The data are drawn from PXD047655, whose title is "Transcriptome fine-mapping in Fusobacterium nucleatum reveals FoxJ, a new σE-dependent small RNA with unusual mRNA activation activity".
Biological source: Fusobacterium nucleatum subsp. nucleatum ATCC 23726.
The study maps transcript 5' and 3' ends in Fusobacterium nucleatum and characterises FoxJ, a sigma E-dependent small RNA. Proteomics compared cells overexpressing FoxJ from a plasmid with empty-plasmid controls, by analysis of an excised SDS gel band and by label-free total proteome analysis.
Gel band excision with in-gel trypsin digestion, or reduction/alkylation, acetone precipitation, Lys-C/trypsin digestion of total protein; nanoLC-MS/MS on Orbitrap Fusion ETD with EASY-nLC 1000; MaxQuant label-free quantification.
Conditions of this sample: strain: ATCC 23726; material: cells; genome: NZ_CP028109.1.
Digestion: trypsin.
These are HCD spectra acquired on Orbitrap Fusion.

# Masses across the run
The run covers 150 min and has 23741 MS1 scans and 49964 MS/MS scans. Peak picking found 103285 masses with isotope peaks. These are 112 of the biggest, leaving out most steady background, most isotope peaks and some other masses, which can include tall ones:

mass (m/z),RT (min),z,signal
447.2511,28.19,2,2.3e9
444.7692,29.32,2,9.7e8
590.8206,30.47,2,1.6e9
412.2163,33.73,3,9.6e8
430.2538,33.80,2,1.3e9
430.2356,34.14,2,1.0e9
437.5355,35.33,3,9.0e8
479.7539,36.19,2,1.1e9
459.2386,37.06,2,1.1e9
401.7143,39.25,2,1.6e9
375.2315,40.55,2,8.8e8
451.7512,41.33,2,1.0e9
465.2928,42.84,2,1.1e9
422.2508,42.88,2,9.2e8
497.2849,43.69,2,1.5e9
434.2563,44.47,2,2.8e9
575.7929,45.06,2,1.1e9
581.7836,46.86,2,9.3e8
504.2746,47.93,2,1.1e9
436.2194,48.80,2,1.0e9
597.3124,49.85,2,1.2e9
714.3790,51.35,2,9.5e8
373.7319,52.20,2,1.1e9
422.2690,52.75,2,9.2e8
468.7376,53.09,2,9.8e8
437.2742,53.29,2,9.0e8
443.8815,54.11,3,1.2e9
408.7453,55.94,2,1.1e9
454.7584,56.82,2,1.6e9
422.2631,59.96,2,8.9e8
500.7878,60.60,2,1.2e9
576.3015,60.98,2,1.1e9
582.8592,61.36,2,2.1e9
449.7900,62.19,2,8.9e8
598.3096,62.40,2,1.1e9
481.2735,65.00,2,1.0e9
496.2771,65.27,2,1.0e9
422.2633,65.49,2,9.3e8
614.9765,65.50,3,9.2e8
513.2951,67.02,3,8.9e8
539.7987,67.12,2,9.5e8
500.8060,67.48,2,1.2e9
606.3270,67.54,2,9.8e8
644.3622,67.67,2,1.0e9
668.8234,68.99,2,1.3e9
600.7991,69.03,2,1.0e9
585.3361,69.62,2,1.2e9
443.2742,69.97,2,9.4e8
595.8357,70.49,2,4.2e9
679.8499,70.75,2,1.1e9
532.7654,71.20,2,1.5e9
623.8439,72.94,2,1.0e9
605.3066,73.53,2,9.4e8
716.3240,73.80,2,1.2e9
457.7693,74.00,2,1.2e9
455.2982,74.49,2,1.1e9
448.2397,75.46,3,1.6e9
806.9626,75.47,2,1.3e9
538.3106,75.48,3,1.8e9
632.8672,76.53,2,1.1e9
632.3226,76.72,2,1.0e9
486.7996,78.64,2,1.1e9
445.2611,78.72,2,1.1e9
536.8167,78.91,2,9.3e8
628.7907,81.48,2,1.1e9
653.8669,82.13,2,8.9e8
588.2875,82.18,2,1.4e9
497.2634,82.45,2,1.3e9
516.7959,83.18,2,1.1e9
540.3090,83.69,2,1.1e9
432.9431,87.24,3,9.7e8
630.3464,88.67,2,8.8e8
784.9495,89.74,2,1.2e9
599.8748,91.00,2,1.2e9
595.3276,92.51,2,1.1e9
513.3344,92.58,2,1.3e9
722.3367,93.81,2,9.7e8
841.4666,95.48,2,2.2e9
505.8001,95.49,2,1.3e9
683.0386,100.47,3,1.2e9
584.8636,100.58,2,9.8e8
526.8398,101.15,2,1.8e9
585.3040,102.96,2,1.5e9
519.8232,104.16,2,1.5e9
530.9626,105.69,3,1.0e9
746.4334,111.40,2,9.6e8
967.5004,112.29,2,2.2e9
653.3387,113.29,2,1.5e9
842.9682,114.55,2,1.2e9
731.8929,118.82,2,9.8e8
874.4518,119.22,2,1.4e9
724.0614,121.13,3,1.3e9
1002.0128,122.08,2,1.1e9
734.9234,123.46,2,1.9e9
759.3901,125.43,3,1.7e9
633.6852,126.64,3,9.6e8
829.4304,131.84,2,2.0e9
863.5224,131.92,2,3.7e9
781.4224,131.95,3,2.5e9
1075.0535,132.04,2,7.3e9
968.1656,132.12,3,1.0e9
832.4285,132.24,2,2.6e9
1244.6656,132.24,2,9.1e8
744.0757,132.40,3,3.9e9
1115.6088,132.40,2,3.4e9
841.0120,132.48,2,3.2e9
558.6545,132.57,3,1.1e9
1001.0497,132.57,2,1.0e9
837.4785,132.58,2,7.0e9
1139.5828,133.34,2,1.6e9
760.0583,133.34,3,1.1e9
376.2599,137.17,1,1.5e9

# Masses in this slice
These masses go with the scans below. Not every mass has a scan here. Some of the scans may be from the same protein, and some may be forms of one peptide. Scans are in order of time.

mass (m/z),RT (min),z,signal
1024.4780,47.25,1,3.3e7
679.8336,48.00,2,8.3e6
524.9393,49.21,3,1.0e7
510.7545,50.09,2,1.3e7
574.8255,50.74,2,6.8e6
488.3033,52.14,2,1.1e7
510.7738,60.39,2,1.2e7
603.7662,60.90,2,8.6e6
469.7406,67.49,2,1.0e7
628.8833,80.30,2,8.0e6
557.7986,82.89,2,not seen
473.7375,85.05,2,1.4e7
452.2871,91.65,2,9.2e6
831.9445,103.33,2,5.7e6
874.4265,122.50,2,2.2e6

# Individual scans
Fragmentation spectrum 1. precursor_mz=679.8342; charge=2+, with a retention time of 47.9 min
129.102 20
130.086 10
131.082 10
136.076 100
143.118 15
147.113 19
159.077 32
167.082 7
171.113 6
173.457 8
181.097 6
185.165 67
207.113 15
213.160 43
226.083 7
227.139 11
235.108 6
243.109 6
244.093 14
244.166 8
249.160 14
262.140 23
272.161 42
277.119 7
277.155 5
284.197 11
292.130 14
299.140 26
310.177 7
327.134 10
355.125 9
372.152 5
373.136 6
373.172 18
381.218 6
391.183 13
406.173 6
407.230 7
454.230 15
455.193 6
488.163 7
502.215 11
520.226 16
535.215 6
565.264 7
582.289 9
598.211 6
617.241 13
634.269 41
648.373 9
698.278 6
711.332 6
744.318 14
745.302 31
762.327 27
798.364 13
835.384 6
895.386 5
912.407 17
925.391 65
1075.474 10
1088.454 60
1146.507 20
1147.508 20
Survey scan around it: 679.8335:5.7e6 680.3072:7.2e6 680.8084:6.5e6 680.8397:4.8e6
Proposed peptides:
1) LVAYNSEQGSYK (99%)
Assignments: y1 (147.11), y2 (310.18), y4 (454.23), y5 (582.29), y6 (711.33), y7 (798.36), y8 (912.41), y9 (1075.47), y10 (1146.51), b2 (213.16), b3 (284.20), y1-H2O (129.10), y1-NH3 (130.09), y5-NH3 (565.26), y8-NH3 (895.39), a2 (185.17), immonium Y (136.08), y10 isotope (1147.51)
Probable second peptide in the scan: TGIYYQNEEDK, 2+, precursor 680.31. Ions: b2 (159.08), y2 (262.14), b3 (272.16), y3 (391.18), y4 (520.23), y5 (634.27), y6 (762.33), y7 (925.39), y8 (1088.45)

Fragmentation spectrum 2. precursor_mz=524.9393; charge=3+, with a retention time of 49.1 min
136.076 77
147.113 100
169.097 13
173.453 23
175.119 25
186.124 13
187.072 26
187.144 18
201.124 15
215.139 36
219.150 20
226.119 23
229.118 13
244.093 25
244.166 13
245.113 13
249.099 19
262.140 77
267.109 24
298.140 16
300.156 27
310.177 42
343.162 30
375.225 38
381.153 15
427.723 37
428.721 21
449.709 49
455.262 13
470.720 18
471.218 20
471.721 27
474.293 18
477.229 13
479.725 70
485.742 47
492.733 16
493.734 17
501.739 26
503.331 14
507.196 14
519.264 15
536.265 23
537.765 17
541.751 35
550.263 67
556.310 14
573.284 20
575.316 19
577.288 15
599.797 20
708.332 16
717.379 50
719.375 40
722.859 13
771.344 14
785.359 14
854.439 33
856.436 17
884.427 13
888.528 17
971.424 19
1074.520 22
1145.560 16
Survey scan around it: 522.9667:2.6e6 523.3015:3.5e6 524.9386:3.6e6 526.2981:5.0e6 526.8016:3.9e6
Proposed peptides:
1) KGELAGYHNEVLDK (99%)
Assignments: y1 (147.11), y2 (262.14), y3 (375.23), y4 (474.29), y6 (717.38), y7 (854.44), y7++ (427.72), y9 (1074.52), y9++ (537.77), y10 (1145.56), y10++ (573.28), y13++ (722.86), b2 (186.12), b6 (556.31), b7 (719.38), b8 (856.44), b8++ (428.72), b9++ (485.74), b10++ (550.26), b11++ (599.80), y2-NH3 (245.11), b2-NH3 (169.10), b3-NH3 (298.14), b9-NH3++ (477.23), b10-NH3++ (541.75), parent-NH3+++ (519.26), internal GE (187.07), internal EV-CO (201.12), internal EV (229.12), internal NE (244.09), internal GEL (300.16), internal NEV (343.16), internal HNE (381.15), immonium Y (136.08)

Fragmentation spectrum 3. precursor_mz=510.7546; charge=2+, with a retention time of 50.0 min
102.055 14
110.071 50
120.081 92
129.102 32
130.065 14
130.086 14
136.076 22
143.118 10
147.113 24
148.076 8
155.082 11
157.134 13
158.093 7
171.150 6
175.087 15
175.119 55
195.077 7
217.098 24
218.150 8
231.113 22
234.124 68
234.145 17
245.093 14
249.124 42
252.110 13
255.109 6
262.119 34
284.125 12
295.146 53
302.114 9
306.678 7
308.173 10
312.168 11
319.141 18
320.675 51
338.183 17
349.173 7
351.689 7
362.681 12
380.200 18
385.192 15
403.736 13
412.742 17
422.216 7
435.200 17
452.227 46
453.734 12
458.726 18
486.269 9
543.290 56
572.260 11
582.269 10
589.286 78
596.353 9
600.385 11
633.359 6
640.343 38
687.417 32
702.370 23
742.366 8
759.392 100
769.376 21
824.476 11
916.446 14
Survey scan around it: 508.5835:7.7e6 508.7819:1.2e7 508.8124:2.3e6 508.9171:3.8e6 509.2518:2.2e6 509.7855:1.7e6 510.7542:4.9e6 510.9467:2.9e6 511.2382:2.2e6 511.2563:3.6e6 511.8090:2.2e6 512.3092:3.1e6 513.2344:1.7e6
Proposed peptides:
1) NFGLHNYR (99%)
Assignments: y1 (175.12), y2 (338.18), y3 (452.23), y4 (589.29), y4++ (295.15), y5 (702.37), y5++ (351.69), y6 (759.39), y6++ (380.20), y7++ (453.73), b2 (262.12), b3 (319.14), y1-NH3 (158.09), y3-NH3 (435.20), y4-NH3 (572.26), y6-NH3 (742.37), b2-NH3 (245.09), b3-NH3 (302.11), a2 (234.12), internal HN (252.11), internal GLH (308.17), internal GLHN (422.22), immonium H (110.07), immonium F (120.08), immonium Y (136.08)

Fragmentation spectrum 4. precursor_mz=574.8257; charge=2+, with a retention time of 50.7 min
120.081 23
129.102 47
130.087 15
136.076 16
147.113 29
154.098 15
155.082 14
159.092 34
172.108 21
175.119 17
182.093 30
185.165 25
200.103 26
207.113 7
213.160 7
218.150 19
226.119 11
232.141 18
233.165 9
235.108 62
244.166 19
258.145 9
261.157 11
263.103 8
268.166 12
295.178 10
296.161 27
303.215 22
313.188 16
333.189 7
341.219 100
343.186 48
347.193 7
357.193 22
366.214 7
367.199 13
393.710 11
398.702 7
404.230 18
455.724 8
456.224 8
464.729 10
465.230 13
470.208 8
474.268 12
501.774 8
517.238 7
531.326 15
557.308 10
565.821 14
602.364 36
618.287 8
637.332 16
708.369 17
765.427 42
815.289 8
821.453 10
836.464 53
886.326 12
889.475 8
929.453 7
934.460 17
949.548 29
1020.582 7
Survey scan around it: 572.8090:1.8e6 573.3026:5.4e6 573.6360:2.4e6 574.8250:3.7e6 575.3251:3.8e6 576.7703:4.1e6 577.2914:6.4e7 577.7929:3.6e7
Proposed peptides:
1) QAIAYAIDRK (99%)
Assignments: y1 (147.11), y2 (303.22), y4 (531.33), y5 (602.36), y6 (765.43), y7 (836.46), y8 (949.55), y9 (1020.58), b2 (200.10), b3 (313.19), b9++ (501.77), y1-H2O (129.10), y1-NH3 (130.09), b2-H2O (182.09), b3-H2O (295.18), b3-NH3 (296.16), b4-H2O (366.21), b4-NH3 (367.20), a2 (172.11), parent-H2O++ (565.82), immonium Y (136.08)

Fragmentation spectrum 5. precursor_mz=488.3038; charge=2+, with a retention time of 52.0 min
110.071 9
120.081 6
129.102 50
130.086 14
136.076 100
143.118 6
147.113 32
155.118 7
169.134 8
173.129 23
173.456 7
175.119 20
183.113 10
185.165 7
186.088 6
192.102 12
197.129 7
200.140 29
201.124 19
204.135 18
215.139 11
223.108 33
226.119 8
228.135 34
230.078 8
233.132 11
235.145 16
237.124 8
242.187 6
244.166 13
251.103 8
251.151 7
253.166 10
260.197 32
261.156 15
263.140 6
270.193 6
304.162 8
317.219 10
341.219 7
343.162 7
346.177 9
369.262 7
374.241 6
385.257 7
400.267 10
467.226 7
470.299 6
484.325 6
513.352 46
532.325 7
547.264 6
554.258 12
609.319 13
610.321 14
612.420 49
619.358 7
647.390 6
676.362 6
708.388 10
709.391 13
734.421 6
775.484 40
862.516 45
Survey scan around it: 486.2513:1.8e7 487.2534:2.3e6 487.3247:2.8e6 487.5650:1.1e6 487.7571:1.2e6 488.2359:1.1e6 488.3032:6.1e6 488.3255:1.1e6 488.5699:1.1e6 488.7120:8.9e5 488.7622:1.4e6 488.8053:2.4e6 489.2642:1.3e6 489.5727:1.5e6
Proposed peptides:
1) LSYVIRPK (99%)
Assignments: y1 (147.11), y2 (244.17), y3 (400.27), y4 (513.35), y5 (612.42), y6 (775.48), y7 (862.52), b2 (201.12), y1-H2O (129.10), y1-NH3 (130.09), b2-H2O (183.11), b3-H2O (346.18), a2 (173.13), internal SY-CO (223.11), internal YV-CO (235.15), internal SY (251.10), internal YV (263.14), internal IR (270.19), internal VIR (369.26), internal YVIR (532.33), immonium Y (136.08)

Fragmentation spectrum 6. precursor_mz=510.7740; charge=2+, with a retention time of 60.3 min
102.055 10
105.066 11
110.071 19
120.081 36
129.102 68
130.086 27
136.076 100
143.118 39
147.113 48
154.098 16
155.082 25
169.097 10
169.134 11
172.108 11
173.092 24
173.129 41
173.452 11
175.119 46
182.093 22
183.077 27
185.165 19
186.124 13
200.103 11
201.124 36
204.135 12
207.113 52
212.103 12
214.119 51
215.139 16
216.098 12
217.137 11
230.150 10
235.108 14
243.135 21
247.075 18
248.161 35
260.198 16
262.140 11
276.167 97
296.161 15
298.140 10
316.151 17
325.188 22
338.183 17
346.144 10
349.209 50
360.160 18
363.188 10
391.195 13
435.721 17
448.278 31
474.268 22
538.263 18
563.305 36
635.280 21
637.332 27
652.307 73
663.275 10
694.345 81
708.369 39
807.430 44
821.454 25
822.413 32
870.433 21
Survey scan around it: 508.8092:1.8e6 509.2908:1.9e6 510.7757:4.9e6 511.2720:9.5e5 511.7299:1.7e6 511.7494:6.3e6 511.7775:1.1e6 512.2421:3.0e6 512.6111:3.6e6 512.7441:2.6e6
Against scan 4, this peptide measures about 128.10 Da lighter. Shared peaks include that scan's b2. Shifted by that mass: scan 4's y5 to 474.27 (y4 here), y6 to 637.33 (y5 here), y7 to 708.37 (y6 here), y8 to 821.45 (y7 here).
Proposed peptides:
1) QAIAYAIDR (90%)
Assignments: y1 (175.12), y4 (474.27), y5 (637.33), y6 (708.37), y7 (821.45), b2 (200.10), b2-H2O (182.09), b2-NH3 (183.08), b3-NH3 (296.16), a2 (172.11), immonium Y (136.08)

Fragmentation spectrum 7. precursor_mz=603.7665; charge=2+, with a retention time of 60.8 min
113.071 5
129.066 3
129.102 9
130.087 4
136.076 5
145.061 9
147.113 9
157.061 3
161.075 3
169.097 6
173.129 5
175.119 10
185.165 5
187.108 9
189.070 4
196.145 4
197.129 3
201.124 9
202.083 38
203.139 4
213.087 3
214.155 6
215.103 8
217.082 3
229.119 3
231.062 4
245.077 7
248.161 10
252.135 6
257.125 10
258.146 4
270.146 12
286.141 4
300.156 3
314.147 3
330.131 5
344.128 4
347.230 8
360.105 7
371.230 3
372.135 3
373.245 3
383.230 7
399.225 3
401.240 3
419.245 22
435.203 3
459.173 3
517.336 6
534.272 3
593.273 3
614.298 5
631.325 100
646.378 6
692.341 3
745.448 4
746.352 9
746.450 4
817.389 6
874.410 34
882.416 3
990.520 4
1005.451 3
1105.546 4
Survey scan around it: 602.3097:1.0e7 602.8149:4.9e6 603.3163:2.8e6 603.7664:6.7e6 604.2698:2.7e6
Proposed peptides:
1) SGGMGADPDMLR (99%)
Assignments: y1 (175.12), y3 (419.25), y4 (534.27), y5 (631.33), y6 (746.35), y7 (817.39), y8 (874.41), y9 (1005.45), b2 (145.06), b3 (202.08), y5-NH3 (614.30), b5-H2O (372.14), internal GA (129.07), internal GM-CO (161.08), internal GM (189.07), internal DP (213.09), internal PDM (344.13)
Probable second peptide in the scan: VDDEVEGIVTK, 2+, precursor 602.31. Ions: y1 (147.11), b2 (215.10), y2 (248.16), b3 (330.13), y3 (347.23), b4 (459.17), y5 (517.34), y6 (646.38), y7 (745.45)

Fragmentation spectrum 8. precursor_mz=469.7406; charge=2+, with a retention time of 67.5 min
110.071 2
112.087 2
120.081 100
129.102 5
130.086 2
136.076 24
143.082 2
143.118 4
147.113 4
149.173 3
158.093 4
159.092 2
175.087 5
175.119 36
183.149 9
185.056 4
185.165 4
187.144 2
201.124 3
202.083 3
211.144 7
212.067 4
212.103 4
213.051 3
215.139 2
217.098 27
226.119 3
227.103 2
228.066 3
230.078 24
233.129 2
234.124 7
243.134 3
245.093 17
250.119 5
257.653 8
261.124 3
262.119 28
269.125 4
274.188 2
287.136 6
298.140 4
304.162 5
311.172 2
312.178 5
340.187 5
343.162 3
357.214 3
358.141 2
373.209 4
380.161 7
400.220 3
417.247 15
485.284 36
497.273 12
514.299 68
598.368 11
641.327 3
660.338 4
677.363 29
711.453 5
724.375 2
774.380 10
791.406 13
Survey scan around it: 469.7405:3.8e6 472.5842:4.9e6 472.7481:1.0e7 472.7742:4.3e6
Proposed peptides:
1) FNYPLER (99%)
Assignments: y1 (175.12), y2 (304.16), y3 (417.25), y4 (514.30), y4++ (257.65), y5 (677.36), y6 (791.41), b2 (262.12), y1-NH3 (158.09), y2-NH3 (287.14), y3-NH3 (400.22), y4-NH3 (497.27), y5-NH3 (660.34), y6-NH3 (774.38), b2-NH3 (245.09), a2 (234.12), internal PL-CO (183.15), internal PL (211.14), internal LE-CO (215.14), internal YP-CO (233.13), internal LE (243.13), internal YP (261.12), internal PLE (340.19), immonium R-NH3 (112.09), immonium F (120.08), immonium Y (136.08)

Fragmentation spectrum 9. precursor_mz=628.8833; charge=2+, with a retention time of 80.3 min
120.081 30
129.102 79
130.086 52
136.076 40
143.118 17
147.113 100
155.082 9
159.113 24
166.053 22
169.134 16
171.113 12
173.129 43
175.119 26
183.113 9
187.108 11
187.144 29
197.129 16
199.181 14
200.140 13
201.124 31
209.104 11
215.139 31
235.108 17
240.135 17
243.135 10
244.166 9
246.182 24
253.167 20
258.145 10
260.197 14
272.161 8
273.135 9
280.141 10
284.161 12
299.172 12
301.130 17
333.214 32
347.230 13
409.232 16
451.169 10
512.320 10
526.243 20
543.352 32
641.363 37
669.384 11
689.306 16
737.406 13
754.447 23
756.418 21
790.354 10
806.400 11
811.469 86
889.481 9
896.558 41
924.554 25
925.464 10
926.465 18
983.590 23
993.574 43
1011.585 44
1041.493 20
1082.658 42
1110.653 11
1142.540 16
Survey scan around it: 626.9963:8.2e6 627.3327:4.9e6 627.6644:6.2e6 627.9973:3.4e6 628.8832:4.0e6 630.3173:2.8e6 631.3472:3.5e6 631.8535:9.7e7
Proposed peptides:
1) IRLEEIGISVK (99%)
Assignments: y1 (147.11), y2 (246.18), y3 (333.21), b4 (512.32), b5 (641.36), b6 (754.45), b7 (811.47), b8 (924.55), b9 (1011.59), b10 (1110.65), y1-H2O (129.10), y1-NH3 (130.09), b2-NH3 (253.17), b9-H2O (993.57), a8 (896.56), a9 (983.59), a10 (1082.66), internal GIS-H2O (240.14), internal GIS (258.15)

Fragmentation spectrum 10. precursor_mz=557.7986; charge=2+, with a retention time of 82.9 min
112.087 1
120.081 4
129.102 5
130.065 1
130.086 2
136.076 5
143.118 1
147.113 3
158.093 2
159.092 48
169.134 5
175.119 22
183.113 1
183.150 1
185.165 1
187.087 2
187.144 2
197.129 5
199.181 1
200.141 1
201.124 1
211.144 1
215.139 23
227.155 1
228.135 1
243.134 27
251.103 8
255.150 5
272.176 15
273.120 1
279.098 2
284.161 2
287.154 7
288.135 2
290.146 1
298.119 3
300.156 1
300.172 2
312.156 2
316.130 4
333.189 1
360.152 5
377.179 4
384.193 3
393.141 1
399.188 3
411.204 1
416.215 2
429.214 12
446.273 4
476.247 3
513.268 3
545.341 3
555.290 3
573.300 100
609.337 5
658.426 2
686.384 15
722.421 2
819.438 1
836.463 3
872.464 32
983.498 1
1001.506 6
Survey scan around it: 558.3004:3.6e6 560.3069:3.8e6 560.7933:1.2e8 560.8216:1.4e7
Proposed peptides:
1) IEWIPVSDR (99%)
Assignments: y1 (175.12), y2 (290.15), y3 (377.18), y4 (476.25), y5 (573.30), y5++ (287.15), y6 (686.38), y7 (872.46), y8 (1001.51), b2 (243.13), b3 (429.21), y1-NH3 (158.09), y2-NH3 (273.12), y3-NH3 (360.15), y5-H2O (555.29), y8-H2O (983.50), b3-H2O (411.20), a2 (215.14), internal PV-CO (169.13), internal IP-CO (183.15), internal PV (197.13), internal IP (211.14), internal WI-CO (272.18), internal PVS (284.16), internal EW-CO (288.14), internal EW-H2O (298.12), internal WI (300.17), internal EW (316.13), internal PVSD (399.19), immonium R-NH3 (112.09), immonium W (159.09)

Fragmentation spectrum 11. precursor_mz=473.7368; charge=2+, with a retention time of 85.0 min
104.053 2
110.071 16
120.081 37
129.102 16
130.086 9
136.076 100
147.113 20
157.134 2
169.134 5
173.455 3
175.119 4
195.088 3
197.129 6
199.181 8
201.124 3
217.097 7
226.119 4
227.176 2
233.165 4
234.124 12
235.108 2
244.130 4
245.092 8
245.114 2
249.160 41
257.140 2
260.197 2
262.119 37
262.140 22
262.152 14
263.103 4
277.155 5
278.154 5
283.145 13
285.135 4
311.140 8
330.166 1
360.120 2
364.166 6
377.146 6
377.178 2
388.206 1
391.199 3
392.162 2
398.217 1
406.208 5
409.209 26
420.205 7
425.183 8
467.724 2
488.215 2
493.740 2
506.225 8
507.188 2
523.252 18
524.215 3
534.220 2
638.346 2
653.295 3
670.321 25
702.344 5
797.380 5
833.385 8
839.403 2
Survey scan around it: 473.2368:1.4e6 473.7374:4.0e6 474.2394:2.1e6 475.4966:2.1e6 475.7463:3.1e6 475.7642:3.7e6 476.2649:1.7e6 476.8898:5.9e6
Proposed peptides:
1) LYFNFDK (99%)
Assignments: y1 (147.11), y2 (262.14), y3 (409.21), y4 (523.25), y5 (670.32), y6 (833.39), b2 (277.16), y1-H2O (129.10), y1-NH3 (130.09), y2-H2O (244.13), y2-NH3 (245.11), y3-H2O (391.20), y4-NH3 (506.23), y5-NH3 (653.30), a2 (249.16), internal FN-CO (234.12), internal FD-CO (235.11), internal FN (262.12), internal FD (263.10), internal YF-CO (283.15), internal YF (311.14), internal NFD (377.15), internal YFN (425.18), internal FNFD (524.22), immonium F (120.08), immonium Y (136.08)

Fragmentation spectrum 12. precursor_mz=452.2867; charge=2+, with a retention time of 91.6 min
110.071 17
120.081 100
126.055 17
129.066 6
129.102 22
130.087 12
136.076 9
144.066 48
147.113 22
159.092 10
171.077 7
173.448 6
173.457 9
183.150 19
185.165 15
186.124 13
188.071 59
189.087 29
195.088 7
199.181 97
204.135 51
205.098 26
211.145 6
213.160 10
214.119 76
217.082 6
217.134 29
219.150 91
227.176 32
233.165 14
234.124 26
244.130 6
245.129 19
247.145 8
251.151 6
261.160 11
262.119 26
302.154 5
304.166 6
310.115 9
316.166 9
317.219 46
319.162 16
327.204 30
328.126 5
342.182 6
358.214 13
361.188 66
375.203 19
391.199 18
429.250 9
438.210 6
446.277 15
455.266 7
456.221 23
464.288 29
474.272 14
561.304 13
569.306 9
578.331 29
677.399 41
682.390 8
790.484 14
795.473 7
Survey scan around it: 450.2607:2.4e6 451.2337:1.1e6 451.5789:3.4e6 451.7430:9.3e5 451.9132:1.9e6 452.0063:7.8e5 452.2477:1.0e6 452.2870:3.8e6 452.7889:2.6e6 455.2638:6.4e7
Proposed peptides:
1) ILVNFLGK (99%)
Assignments: y1 (147.11), y2 (204.14), y3 (317.22), y4 (464.29), y5 (578.33), y6 (677.40), y7 (790.48), b2 (227.18), y1-H2O (129.10), y1-NH3 (130.09), y2-H2O (186.12), y4-H2O (446.28), y5-NH3 (561.30), a2 (199.18), internal LVN (327.20), internal VNF (361.19), internal NFL (375.20), internal LVNF (474.27), immonium F (120.08)
Probable second peptide in the scan: DTPPFLLLHGDK, 3+, precursor 451.58. Ions: b2 (217.08), y3 (319.16), y4 (456.22), y5 (569.31), y6 (682.39), y7 (795.47)

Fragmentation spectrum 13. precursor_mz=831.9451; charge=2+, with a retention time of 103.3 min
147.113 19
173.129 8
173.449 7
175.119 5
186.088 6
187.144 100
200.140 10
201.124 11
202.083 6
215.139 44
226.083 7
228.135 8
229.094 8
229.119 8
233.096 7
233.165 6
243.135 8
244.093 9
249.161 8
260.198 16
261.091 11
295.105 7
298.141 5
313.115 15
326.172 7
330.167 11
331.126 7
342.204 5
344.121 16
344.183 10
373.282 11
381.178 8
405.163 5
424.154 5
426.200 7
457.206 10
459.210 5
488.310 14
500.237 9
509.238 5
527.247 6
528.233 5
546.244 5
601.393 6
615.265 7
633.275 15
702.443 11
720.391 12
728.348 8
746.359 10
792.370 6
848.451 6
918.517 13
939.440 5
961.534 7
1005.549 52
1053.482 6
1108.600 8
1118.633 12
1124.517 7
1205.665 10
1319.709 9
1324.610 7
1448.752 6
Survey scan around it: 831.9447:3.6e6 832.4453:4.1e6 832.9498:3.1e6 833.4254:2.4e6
Proposed peptides:
1) TLENSISSETLDILK (99%)
Assignments: y1 (147.11), y2 (260.20), y3 (373.28), y4 (488.31), y5 (601.39), y6 (702.44), y8 (918.52), y9 (1005.55), y10 (1118.63), y11 (1205.67), y12 (1319.71), y13 (1448.75), b2 (215.14), b3 (344.18), b3-H2O (326.17), b5-H2O (527.25), b5-NH3 (528.23), b7-NH3 (728.35), a2 (187.14), internal SI-CO (173.13), internal SI (201.12), internal NS (202.08), internal EN-H2O (226.08), internal LD (229.12), internal LE (243.14), internal EN (244.09), internal ENS-H2O (313.12), internal TLD (330.17), internal ENS (331.13), internal LDI (342.20), internal SSET (405.16), internal ETLD (459.21)
Probable second peptide in the scan: NNDIIIATC[Carbamidomethyl]GESVFIQGTTNSIK, 3+, precursor 832.42. Ions: b2 (229.09), b3 (344.12), b4 (457.21), y7 (720.39), y8 (848.45), y9 (961.53), y10 (1108.60)

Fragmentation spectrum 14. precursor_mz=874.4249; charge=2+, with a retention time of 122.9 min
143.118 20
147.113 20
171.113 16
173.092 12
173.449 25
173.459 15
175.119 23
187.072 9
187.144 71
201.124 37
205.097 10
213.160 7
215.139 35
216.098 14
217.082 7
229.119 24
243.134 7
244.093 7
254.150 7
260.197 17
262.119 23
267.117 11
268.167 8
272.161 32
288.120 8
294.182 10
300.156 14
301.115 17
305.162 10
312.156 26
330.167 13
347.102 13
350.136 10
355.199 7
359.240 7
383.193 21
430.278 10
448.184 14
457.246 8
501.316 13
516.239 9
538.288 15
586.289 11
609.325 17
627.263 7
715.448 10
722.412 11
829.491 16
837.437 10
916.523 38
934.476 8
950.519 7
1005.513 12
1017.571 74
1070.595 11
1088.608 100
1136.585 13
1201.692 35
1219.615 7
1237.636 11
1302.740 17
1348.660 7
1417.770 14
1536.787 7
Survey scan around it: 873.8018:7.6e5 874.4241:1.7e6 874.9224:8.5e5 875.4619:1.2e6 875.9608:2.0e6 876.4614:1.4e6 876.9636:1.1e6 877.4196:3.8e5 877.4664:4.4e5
Proposed peptides:
1) DLTAEDVAFTVEYFK (90%)
Assignments: y1 (147.11), y2 (294.18), y3 (457.25), y4 (586.29), b2 (229.12), b3 (330.17), b3-H2O (312.16), b4-H2O (383.19), b6-H2O (627.26), a2 (201.12)

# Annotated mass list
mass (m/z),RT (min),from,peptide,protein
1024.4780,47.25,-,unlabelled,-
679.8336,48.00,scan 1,LVAYNSEQGSYK,"ABC transporter, substrate-binding protein, family 5 (D5RC35)"
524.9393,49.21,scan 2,KGELAGYHNEVLDK,"ABC transporter, substrate-binding protein, family 5 (D5RC35)"
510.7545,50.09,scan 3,NFGLHNYR,"ABC transporter, substrate-binding protein, family 5 (D5RC35)"
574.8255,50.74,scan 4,QAIAYAIDRK,"ABC transporter, substrate-binding protein, family 5 (D5RC35)"
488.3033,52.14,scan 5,LSYVIRPK,"ABC transporter, substrate-binding protein, family 5 (D5RC35)"
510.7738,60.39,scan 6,QAIAYAIDR,"ABC transporter, substrate-binding protein, family 5 (D5RC35)"
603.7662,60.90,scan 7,SGGMGADPDMLR,"ABC transporter, substrate-binding protein, family 5 (D5RC35)"
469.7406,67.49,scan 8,FNYPLER,YheO-like protein (D5RF16)
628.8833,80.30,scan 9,IRLEEIGISVK,"ABC transporter, substrate-binding protein, family 5 (D5RC35)"
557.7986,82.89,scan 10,IEWIPVSDR,"ABC transporter, substrate-binding protein, family 5 (D5RC35)"
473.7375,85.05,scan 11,LYFNFDK,"ABC transporter, substrate-binding protein, family 5 (D5RC35)"
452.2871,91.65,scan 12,ILVNFLGK,YheO-like protein (D5RF16)
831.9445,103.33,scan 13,TLENSISSETLDILK,YheO-like protein (D5RF16)
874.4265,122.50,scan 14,DLTAEDVAFTVEYFK,"ABC transporter, substrate-binding protein, family 5 (D5RC35)"

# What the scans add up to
- Scans 1, 2, 3, 4, 5, 6, 7, 9, 10, 11 and 14: 11 peptides of ABC transporter, substrate-binding protein, family 5 (HMPREF0397_0770, D5RC35). These scans cover residues 111-125, 201-212, 229-237, 270-284, 295-304, 374-384, 409-420, 429-442 and 507-514 of its 515 residues.
- Scans 8, 12 and 13: 3 peptides of YheO-like protein (HMPREF0397_1801, D5RF16). These scans cover residues 11-18, 50-64 and 174-180 of its 229 residues.